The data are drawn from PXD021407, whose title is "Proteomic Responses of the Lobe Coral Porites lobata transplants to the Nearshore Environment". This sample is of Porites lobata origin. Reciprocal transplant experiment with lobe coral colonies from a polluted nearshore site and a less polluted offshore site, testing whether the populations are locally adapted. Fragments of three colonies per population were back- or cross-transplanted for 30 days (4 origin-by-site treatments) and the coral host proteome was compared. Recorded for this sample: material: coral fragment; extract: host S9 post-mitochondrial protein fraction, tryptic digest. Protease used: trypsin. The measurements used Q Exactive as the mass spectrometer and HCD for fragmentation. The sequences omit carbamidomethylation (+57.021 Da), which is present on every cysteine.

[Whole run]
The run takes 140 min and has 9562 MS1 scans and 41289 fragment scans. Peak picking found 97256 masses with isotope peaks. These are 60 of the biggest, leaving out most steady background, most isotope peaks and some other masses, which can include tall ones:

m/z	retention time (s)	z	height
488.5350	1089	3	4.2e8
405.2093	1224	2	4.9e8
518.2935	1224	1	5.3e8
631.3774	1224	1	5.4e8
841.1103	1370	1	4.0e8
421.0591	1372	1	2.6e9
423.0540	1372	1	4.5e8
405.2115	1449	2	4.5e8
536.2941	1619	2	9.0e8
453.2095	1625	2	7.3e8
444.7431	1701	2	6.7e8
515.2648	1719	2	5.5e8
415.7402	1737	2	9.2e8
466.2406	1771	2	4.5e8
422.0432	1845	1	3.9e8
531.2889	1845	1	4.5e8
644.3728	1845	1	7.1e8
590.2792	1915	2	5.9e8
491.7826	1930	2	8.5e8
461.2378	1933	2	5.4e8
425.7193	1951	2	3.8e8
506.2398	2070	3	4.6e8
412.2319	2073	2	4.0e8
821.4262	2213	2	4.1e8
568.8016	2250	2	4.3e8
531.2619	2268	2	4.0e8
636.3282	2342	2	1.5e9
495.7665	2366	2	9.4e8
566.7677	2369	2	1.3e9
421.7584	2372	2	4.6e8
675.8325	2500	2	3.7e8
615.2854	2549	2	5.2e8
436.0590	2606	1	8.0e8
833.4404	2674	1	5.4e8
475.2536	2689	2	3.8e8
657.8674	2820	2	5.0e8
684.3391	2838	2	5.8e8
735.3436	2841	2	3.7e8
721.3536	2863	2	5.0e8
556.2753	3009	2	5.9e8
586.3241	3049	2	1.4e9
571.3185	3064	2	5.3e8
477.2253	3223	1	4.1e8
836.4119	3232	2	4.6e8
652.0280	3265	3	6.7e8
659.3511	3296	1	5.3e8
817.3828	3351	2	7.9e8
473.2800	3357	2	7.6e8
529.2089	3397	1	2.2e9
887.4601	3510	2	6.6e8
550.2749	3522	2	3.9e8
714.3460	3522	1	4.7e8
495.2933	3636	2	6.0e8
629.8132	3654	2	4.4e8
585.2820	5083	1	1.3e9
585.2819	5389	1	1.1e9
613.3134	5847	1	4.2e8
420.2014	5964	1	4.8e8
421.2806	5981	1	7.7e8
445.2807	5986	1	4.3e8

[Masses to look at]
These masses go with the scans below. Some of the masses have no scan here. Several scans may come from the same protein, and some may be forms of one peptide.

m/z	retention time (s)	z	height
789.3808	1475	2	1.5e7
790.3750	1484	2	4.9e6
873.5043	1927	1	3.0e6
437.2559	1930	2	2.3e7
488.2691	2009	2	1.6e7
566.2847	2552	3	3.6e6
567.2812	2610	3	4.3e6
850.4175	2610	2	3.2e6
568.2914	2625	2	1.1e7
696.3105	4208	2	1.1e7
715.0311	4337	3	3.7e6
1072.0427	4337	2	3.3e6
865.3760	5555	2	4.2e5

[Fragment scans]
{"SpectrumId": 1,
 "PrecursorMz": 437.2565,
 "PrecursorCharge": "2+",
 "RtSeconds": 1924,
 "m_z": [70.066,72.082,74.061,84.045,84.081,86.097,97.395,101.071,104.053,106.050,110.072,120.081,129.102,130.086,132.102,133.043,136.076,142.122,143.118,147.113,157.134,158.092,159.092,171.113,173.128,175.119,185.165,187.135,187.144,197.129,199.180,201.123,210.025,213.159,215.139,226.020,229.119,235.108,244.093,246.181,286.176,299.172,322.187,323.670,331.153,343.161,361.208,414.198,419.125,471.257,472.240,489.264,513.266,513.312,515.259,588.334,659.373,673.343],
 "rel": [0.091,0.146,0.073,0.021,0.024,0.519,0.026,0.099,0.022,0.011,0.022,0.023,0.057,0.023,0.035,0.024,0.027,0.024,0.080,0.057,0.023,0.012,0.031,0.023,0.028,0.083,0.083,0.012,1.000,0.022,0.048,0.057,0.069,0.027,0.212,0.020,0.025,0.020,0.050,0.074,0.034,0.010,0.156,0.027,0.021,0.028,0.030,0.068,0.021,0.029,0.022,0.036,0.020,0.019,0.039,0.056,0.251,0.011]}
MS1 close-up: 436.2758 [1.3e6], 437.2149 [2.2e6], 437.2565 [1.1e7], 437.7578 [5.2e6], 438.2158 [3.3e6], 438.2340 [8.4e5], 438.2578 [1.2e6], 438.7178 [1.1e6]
Assigned peaks: {"y1": 147.11, "y2": 246.18, "y3": 361.21, "y4": 489.26, "y5": 588.33, "y6": 659.37, "b2": 215.14, "b3": 286.18, "y1-18": 129.10, "y1-17": 130.09, "y4-18": 471.26, "y4-17": 472.24, "b2-18": 197.13, "a1": 74.06, "a2": 187.14, "AV-28 internal": 143.12, "AV internal": 171.11, "QD internal": 244.09, "AVQ internal": 299.17, "VQD internal": 343.16, "AVQD internal": 414.20, "immonium V": 72.08, "immonium Q-17": 84.05, "immonium K-17": 84.08, "immonium L/I": 86.10, "immonium Q": 101.07}
Proposed sequence: TLAVQDVK (high, 99%)

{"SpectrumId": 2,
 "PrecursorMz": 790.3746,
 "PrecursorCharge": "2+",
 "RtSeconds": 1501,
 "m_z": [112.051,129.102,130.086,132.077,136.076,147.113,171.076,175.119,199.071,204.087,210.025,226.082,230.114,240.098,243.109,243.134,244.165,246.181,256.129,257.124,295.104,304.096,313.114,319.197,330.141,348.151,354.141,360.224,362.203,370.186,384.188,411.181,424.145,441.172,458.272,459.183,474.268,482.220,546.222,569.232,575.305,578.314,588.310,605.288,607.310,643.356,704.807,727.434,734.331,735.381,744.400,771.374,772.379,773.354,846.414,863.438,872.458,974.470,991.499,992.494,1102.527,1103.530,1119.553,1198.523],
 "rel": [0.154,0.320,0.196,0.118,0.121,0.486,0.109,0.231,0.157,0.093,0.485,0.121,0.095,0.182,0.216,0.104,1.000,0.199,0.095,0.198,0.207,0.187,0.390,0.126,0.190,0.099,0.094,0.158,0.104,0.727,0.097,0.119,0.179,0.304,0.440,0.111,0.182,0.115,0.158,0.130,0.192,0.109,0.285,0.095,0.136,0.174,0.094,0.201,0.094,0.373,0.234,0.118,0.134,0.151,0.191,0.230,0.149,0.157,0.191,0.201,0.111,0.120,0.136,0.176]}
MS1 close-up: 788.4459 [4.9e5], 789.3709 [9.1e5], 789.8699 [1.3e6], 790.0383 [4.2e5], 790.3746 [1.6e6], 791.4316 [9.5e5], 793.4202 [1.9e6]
Assigned peaks: {"y1": 147.11, "y2": 246.18, "y3": 360.22, "y4": 474.27, "y5": 588.31, "y6": 735.38, "y7": 863.44, "y8": 991.50, "y9": 1119.55, "b4": 459.18, "y1-18": 129.10, "y1-17": 130.09, "y7-17": 846.41, "y8-17": 974.47, "y9-17": 1102.53, "b2-18": 199.07, "b3-18": 313.11, "b4-18": 441.17, "b5-18": 569.23, "SNQ internal": 330.14, "y8 isotope": 992.49, "y9-17 isotope": 1103.53}
Proposed sequence: ESNQQQQFNNNVK at M+2 (high, 99%)

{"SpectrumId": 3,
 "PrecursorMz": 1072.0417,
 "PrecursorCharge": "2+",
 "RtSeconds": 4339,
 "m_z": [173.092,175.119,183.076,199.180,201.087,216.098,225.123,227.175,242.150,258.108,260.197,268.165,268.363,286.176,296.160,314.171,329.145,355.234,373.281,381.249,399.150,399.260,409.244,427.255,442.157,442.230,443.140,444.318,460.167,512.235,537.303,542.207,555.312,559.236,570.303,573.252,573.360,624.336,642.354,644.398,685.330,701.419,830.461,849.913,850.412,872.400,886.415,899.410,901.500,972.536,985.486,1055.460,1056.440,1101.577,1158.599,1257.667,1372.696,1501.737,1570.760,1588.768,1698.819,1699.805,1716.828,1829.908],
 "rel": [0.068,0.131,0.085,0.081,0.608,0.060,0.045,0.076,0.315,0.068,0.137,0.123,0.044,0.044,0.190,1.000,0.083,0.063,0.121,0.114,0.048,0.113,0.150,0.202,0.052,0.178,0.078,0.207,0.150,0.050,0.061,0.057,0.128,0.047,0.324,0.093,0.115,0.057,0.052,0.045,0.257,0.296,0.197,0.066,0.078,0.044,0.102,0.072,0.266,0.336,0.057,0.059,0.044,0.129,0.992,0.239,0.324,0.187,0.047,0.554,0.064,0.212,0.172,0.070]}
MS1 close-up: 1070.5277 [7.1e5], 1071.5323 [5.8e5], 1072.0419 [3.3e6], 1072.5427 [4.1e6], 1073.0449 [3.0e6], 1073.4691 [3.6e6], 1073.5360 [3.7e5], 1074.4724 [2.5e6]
Assigned peaks: {"y2": 260.20, "y3": 373.28, "y4": 444.32, "y5": 573.36, "y6": 644.40, "y7": 701.42, "y8": 830.46, "y9": 901.50, "y10": 972.54, "y11": 1101.58, "y12": 1158.60, "y13": 1257.67, "y14": 1372.70, "y15": 1501.74, "y16": 1588.77, "y17": 1716.83, "y18": 1829.91, "b2": 201.09, "b3": 314.17, "b4": 427.26, "b5": 555.31, "b8": 886.42, "b9": 985.49, "y16-18": 1570.76, "y17-18": 1698.82, "y17-17": 1699.81, "y17-18^2": 849.91, "y17-17^2": 850.41, "b2-18": 183.08, "b3-18": 296.16, "b4-18": 409.24, "b5-18": 537.30, "b6-18": 624.34, "a2": 173.09, "a3": 286.18, "a4": 399.26, "II-28 internal": 199.18, "QS internal": 216.10, "II internal": 227.18, "IQ internal": 242.15, "GEA internal": 258.11, "GEAA internal": 329.15, "IIQ internal": 355.23, "QSED internal": 460.17}
Proposed sequence: EAIIQSEDVGEAAEGAEALIK (high, 99%)

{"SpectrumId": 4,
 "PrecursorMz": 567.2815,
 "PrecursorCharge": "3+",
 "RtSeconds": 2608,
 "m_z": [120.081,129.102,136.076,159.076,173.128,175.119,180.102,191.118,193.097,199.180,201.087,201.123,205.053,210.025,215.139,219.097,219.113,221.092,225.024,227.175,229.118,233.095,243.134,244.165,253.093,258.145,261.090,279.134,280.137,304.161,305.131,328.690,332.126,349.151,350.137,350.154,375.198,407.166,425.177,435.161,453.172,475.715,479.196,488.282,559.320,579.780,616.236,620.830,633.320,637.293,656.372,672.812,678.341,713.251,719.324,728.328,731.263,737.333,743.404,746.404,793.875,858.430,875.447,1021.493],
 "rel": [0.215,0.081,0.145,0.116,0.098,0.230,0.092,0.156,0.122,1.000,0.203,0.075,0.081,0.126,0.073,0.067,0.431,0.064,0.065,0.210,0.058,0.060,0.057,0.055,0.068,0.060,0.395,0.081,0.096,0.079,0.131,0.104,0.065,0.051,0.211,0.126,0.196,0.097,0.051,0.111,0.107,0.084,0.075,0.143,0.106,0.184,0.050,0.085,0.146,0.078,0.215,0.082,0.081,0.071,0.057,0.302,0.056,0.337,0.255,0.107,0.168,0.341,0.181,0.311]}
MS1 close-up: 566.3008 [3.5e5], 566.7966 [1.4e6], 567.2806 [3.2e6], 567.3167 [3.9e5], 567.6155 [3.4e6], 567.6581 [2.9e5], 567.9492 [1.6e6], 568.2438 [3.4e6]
Assigned peaks: {"y1": 175.12, "y2": 304.16, "y3": 375.20, "y4": 488.28, "y5": 559.32, "y6": 656.37, "y6^2": 328.69, "y7": 743.40, "y8": 858.43, "y9": 1021.49, "y10^2": 579.78, "y11^2": 637.29, "y12^2": 672.81, "y13^2": 737.33, "y14^2": 793.88, "b2": 227.18, "y13-18^2": 728.33, "a2": 199.18, "EA internal": 201.09, "IE-28 internal": 215.14, "IE internal": 243.13, "DH internal": 253.09, "EADH internal": 453.17, "immonium Y": 136.08}
Proposed sequence: LIEADHYDSPAIAER (high, 99%)

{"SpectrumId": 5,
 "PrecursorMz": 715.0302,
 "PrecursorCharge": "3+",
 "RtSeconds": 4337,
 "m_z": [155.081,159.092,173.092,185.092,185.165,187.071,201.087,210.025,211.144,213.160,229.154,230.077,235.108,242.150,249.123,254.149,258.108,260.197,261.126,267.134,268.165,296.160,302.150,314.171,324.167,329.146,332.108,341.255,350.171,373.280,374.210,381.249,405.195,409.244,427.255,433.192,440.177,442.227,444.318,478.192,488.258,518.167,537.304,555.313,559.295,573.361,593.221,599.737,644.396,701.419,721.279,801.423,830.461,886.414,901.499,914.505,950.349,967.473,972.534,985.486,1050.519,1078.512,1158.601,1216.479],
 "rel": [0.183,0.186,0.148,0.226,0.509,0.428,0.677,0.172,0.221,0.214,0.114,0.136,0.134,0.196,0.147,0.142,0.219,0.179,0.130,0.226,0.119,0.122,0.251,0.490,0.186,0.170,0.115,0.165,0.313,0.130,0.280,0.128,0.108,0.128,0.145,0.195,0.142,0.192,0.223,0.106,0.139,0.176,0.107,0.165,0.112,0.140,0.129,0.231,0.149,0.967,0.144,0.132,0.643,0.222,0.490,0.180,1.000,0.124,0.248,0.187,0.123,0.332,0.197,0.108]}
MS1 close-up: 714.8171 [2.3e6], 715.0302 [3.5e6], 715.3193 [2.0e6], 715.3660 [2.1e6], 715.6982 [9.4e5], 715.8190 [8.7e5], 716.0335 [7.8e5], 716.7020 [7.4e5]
Same neutral mass as scan 3, at another charge and at about the same time. The peaks in common include that scan's y4, y5, y6, y7, y8, y9, y10 and y12.
Assigned peaks: {"y2": 260.20, "y3": 373.28, "y4": 444.32, "y5": 573.36, "y6": 644.40, "y7": 701.42, "y8": 830.46, "y9": 901.50, "y10": 972.53, "y12": 1158.60, "b2": 201.09, "b3": 314.17, "b4": 427.26, "b5": 555.31, "b8": 886.41, "b9": 985.49, "b3-18": 296.16, "b4-18": 409.24, "b5-18": 537.30, "b9-18": 967.47, "a2": 173.09, "GEA internal": 258.11, "GEAA internal": 329.15, "SED internal": 332.11}
Proposed sequence: EAIIQSEDVGEAAEGAEALIK (high, 99%)

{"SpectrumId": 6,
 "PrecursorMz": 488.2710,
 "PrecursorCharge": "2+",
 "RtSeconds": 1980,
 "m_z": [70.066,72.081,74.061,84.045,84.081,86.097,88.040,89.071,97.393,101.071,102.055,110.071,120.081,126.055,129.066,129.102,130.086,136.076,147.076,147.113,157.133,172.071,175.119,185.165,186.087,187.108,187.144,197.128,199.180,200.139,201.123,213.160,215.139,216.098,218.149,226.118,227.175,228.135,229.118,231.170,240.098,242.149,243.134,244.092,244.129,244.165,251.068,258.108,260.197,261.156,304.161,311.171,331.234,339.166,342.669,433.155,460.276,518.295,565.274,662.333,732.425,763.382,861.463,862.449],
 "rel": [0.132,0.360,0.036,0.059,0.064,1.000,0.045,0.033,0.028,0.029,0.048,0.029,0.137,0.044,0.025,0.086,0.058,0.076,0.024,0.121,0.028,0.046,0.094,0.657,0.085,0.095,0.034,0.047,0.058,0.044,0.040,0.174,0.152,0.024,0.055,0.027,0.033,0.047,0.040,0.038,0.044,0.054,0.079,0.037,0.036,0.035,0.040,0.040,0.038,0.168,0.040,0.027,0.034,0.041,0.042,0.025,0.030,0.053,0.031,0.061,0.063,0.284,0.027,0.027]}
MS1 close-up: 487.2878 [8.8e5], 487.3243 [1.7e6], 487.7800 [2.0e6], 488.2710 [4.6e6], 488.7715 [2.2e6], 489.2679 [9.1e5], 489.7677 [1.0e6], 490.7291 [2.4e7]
Assigned peaks: {"y1": 147.11, "y2": 218.15, "y3": 331.23, "y4": 460.28, "y6": 662.33, "y7": 763.38, "y8": 862.45, "b2": 213.16, "y1-18": 129.10, "y1-17": 130.09, "y2-18": 200.14, "y2-17": 201.12, "a2": 185.17, "EL-28 internal": 215.14, "EL internal": 243.13, "TSDE internal": 433.16, "immonium V": 72.08, "immonium T": 74.06, "immonium E-18": 84.05, "immonium K-17": 84.08, "immonium L/I": 86.10, "immonium D": 88.04, "immonium E": 102.06}
Proposed sequence: LVTSDELAK (high, 99%)

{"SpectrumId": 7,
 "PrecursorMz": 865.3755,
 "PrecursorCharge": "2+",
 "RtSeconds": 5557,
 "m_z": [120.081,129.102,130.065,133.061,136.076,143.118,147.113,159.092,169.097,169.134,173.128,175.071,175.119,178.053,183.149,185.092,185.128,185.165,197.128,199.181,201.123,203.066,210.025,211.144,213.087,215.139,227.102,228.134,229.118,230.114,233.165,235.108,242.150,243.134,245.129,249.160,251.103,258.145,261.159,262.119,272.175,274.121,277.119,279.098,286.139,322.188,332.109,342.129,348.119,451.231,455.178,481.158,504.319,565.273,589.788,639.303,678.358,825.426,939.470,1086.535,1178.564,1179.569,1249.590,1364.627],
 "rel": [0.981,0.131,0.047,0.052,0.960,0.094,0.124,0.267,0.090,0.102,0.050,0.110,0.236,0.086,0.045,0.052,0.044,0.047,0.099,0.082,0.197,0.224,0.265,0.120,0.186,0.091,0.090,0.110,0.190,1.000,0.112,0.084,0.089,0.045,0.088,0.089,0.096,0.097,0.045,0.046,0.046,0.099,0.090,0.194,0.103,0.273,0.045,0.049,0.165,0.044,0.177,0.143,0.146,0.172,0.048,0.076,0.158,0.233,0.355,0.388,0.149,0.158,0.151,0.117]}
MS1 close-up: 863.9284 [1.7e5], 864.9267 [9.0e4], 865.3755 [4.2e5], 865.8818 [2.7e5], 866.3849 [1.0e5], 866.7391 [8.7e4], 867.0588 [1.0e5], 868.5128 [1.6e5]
Assigned peaks: {"y1": 175.12, "y2": 322.19, "y3": 451.23, "y4": 565.27, "y5": 678.36, "y6": 825.43, "y7": 939.47, "y8": 1086.54, "y9": 1249.59, "y10": 1364.63, "b2": 203.07, "b4": 481.16, "b3-18": 348.12, "a2": 175.07, "LN internal": 228.13, "FL-28 internal": 233.17, "SY internal": 251.10, "FL internal": 261.16, "FN internal": 262.12, "EF internal": 277.12, "YD internal": 279.10, "immonium F": 120.08, "immonium Y": 136.08}
Proposed sequence: DSYDYFNFLNEFR (high, 99%)

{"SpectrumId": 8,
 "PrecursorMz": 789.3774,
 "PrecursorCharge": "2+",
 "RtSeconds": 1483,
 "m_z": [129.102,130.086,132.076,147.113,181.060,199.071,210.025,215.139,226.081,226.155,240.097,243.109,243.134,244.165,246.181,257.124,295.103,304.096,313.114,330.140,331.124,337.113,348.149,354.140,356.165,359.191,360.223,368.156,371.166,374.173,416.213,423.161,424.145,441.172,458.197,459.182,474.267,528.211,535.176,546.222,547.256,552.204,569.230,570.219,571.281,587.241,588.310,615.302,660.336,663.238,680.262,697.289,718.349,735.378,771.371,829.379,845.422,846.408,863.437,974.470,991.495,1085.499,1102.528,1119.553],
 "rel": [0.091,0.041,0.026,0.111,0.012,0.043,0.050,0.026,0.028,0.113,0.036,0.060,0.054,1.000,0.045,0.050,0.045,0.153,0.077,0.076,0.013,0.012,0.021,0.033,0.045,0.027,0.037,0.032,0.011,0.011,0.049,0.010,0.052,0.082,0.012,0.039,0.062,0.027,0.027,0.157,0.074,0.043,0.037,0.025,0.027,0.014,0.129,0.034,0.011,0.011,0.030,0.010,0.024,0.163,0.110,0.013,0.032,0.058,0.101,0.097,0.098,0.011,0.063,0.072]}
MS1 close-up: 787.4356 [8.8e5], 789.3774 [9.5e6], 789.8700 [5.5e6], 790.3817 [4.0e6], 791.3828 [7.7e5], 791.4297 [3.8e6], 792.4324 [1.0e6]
Assigned peaks: {"y1": 147.11, "y2": 246.18, "y3": 360.22, "y4": 474.27, "y5": 588.31, "y6": 735.38, "y7": 863.44, "y8": 991.50, "y9": 1119.55, "b3": 331.12, "b4": 459.18, "b5": 587.24, "y1-18": 129.10, "y1-17": 130.09, "y5-17": 571.28, "y6-17": 718.35, "y7-17": 846.41, "y8-17": 974.47, "y9-17": 1102.53, "b2-18": 199.07, "b3-18": 313.11, "b4-18": 441.17, "b5-18": 569.23, "b5-17": 570.22, "b6-18": 697.29, "SNQ internal": 330.14, "NQQ internal": 371.17, "SNQQ internal": 458.20}
Proposed sequence: ESNQQQQFNNNVK (fairly high, 90%)

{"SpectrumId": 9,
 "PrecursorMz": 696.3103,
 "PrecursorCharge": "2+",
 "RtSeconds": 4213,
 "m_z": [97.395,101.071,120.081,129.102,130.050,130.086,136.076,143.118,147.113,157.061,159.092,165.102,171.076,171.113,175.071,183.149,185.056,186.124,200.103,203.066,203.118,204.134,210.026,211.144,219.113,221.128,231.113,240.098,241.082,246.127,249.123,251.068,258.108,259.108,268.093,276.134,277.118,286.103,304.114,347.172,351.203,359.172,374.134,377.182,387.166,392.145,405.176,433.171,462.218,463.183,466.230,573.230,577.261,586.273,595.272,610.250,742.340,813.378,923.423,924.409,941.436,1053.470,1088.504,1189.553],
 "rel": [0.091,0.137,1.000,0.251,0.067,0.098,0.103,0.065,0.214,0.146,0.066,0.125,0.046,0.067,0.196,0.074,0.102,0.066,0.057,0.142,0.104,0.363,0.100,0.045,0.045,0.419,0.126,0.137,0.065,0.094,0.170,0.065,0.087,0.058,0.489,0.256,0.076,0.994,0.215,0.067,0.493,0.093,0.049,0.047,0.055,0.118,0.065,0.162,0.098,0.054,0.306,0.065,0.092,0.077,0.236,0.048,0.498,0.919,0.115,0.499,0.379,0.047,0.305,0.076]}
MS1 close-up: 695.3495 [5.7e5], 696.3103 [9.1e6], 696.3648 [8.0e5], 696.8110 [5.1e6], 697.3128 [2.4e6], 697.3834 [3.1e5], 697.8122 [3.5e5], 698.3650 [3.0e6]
Assigned peaks: {"y1": 147.11, "y2": 204.13, "y3": 351.20, "y4": 466.23, "y5": 595.27, "y6": 742.34, "y7": 813.38, "y8": 941.44, "y9": 1088.50, "y10": 1189.55, "b2": 203.07, "b3": 304.11, "y1-18": 129.10, "y1-17": 130.09, "y2-18": 186.12, "y5-18": 577.26, "y8-18": 923.42, "y8-17": 924.41, "y8-18^2": 462.22, "y10-18^2": 586.27, "b2-18": 185.06, "b3-18": 286.10, "b4-18": 433.17, "a2": 175.07, "QA internal": 200.10, "AF internal": 219.11, "TF-28 internal": 221.13, "TF-18 internal": 231.11, "TF internal": 249.12, "FE-18 internal": 259.11, "FQ internal": 276.13, "FE internal": 277.12, "FQA internal": 347.17, "TFQ-18 internal": 359.17, "FED-18 internal": 374.13, "TFQ internal": 377.18, "FED internal": 392.15, "AFED internal": 463.18, "immonium Q": 101.07, "immonium F": 120.08}
Proposed sequence: DSTFQAFEDFGK (high, 99%)

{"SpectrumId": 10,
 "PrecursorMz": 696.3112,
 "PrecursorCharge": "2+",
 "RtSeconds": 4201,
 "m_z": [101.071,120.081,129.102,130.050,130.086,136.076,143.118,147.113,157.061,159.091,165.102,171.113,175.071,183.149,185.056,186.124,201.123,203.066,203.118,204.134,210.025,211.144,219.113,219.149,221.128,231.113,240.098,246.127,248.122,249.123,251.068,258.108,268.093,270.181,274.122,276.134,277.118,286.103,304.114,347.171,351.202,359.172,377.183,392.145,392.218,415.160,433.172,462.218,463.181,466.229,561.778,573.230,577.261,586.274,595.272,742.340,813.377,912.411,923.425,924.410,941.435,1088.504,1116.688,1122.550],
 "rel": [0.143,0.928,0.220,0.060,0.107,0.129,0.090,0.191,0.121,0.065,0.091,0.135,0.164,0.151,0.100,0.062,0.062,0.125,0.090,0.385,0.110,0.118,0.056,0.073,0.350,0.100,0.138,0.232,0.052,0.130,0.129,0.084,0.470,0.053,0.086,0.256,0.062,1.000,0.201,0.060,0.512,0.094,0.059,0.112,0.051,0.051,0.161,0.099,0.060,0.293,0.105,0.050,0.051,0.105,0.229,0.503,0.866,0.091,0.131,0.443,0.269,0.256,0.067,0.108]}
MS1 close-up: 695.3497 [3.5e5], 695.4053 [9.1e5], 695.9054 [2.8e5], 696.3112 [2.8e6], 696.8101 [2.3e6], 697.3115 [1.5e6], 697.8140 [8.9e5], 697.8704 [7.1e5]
Same precursor as scan 9 and at about the same time. Shared peaks include that scan's y2, y3, y4, y5, y6, y7, y8 and y9.
Assigned peaks: {"y1": 147.11, "y2": 204.13, "y3": 351.20, "y4": 466.23, "y5": 595.27, "y6": 742.34, "y7": 813.38, "y8": 941.44, "y9": 1088.50, "b2": 203.07, "b3": 304.11, "y1-18": 129.10, "y1-17": 130.09, "y2-18": 186.12, "y5-18": 577.26, "y8-18": 923.43, "y8-17": 924.41, "y8-18^2": 462.22, "y10-18^2": 586.27, "b2-18": 185.06, "b3-18": 286.10, "b4-18": 433.17, "a2": 175.07, "AF internal": 219.11, "TF-28 internal": 221.13, "TF-18 internal": 231.11, "TF internal": 249.12, "FQ internal": 276.13, "FE internal": 277.12, "FQA internal": 347.17, "TFQ-18 internal": 359.17, "TFQ internal": 377.18, "FED internal": 392.15, "AFED internal": 463.18, "immonium Q": 101.07, "immonium F": 120.08}
Proposed sequence: DSTFQAFEDFGK (high, 99%)

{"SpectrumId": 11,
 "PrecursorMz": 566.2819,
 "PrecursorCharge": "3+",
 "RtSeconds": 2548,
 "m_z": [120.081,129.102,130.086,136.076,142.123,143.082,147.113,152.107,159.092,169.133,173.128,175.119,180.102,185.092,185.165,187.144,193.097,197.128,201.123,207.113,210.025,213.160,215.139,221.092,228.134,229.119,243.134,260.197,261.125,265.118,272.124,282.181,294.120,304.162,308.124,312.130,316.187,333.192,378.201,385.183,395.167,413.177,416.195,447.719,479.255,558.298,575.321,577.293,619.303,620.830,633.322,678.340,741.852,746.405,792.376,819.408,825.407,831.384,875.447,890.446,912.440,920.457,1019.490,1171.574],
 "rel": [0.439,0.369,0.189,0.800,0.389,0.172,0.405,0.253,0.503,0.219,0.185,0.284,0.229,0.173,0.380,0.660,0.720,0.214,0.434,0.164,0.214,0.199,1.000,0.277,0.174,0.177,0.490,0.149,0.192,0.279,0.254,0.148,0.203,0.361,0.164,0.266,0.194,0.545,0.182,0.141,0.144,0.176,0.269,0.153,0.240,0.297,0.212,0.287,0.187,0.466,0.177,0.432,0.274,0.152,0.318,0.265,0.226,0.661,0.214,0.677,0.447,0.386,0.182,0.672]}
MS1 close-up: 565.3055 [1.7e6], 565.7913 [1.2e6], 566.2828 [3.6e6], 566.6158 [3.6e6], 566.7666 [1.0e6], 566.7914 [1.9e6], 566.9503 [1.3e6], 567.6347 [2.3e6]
Assigned peaks: {"y1": 147.11, "y2": 333.19, "y4": 575.32, "y10": 1171.57, "y13^2": 741.85, "y14^2": 792.38, "b2": 215.14, "y1-18": 129.10, "y1-17": 130.09, "y4-17": 558.30, "b2-18": 197.13, "a2": 187.14, "SSH-18 internal": 294.12, "SSH internal": 312.13, "NAAQ internal": 385.18, "TSSH internal": 413.18, "immonium W": 159.09}
Proposed sequence: LTSSHPNAAQDIEWK (fairly high, 90%)

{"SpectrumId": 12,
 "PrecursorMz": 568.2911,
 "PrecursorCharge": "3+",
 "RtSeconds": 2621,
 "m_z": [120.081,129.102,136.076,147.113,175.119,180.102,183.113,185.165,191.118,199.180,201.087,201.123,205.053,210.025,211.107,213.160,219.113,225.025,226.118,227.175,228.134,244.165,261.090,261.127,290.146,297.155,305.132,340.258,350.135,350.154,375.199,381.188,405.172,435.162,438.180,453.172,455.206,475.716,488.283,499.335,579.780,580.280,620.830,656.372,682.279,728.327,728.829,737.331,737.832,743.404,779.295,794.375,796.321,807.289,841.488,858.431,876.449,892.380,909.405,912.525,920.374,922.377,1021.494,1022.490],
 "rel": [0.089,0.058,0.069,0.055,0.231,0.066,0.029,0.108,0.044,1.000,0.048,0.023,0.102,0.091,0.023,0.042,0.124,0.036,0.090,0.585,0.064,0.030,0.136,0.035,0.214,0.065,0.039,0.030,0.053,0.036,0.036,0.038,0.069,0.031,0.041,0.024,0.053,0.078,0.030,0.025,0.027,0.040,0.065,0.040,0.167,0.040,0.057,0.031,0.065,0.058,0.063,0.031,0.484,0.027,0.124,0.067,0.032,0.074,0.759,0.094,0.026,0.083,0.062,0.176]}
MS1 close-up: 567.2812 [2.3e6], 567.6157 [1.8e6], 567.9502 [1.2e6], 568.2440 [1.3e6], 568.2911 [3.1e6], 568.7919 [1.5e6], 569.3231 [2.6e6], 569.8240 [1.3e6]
Assigned peaks: {"y1": 175.12, "y3": 375.20, "y4": 488.28, "y6": 656.37, "y7": 743.40, "y8": 858.43, "y9": 1021.49, "y10^2": 579.78, "y13^2": 737.33, "b2": 227.18, "y13-18^2": 728.33, "a2": 199.18, "EADH internal": 453.17, "immonium Y": 136.08, "y10^2 isotope": 580.28, "y13-18^2 isotope": 728.83, "y13^2 isotope": 737.83, "y9 isotope": 1022.49}
Proposed sequence: LIEADHYDSPAIAER at M+3 (fairly high, 90%)

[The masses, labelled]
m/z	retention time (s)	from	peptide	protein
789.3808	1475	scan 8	ESNQQQQFNNNVK	Spectrin alpha chain (A0ABN8NM60)
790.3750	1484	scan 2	ESNQQQQFNNNVK at M+2	Spectrin alpha chain (A0ABN8NM60)
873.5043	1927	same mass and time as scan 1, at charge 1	TLAVQDVK	Spectrin alpha chain (A0ABN8NM60)
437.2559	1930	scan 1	TLAVQDVK	Spectrin alpha chain (A0ABN8NM60)
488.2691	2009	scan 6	LVTSDELAK	Spectrin alpha chain (A0ABN8NM60)
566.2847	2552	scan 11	LTSSHPNAAQDIEWK	Spectrin alpha chain (A0ABN8NM60)
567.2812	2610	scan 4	LIEADHYDSPAIAER	Spectrin alpha chain (A0ABN8NM60)
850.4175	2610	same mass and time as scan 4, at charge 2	LIEADHYDSPAIAER	Spectrin alpha chain (A0ABN8NM60)
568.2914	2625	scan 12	LIEADHYDSPAIAER at M+3	Spectrin alpha chain (A0ABN8NM60)
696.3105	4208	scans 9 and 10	DSTFQAFEDFGK	Spectrin alpha chain (A0ABN8NM60)
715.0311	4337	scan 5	EAIIQSEDVGEAAEGAEALIK	Spectrin alpha chain (A0ABN8NM60)
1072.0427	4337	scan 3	EAIIQSEDVGEAAEGAEALIK	Spectrin alpha chain (A0ABN8NM60)
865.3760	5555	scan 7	DSYDYFNFLNEFR	Spectrin alpha chain (A0ABN8NM60)

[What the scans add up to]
- Scans 1, 2, 3, 4, 5, 6, 7, 8, 9, 10, 11 and 12: 8 peptides of Spectrin alpha chain (PLOB_00023024, A0ABN8NM60). These scans cover residues 1246-1260, 1284-1296, 1308-1316, 1339-1350, 1412-1432, 1440-1447, 1458-1472 and 1603-1615 of its 2415 residues.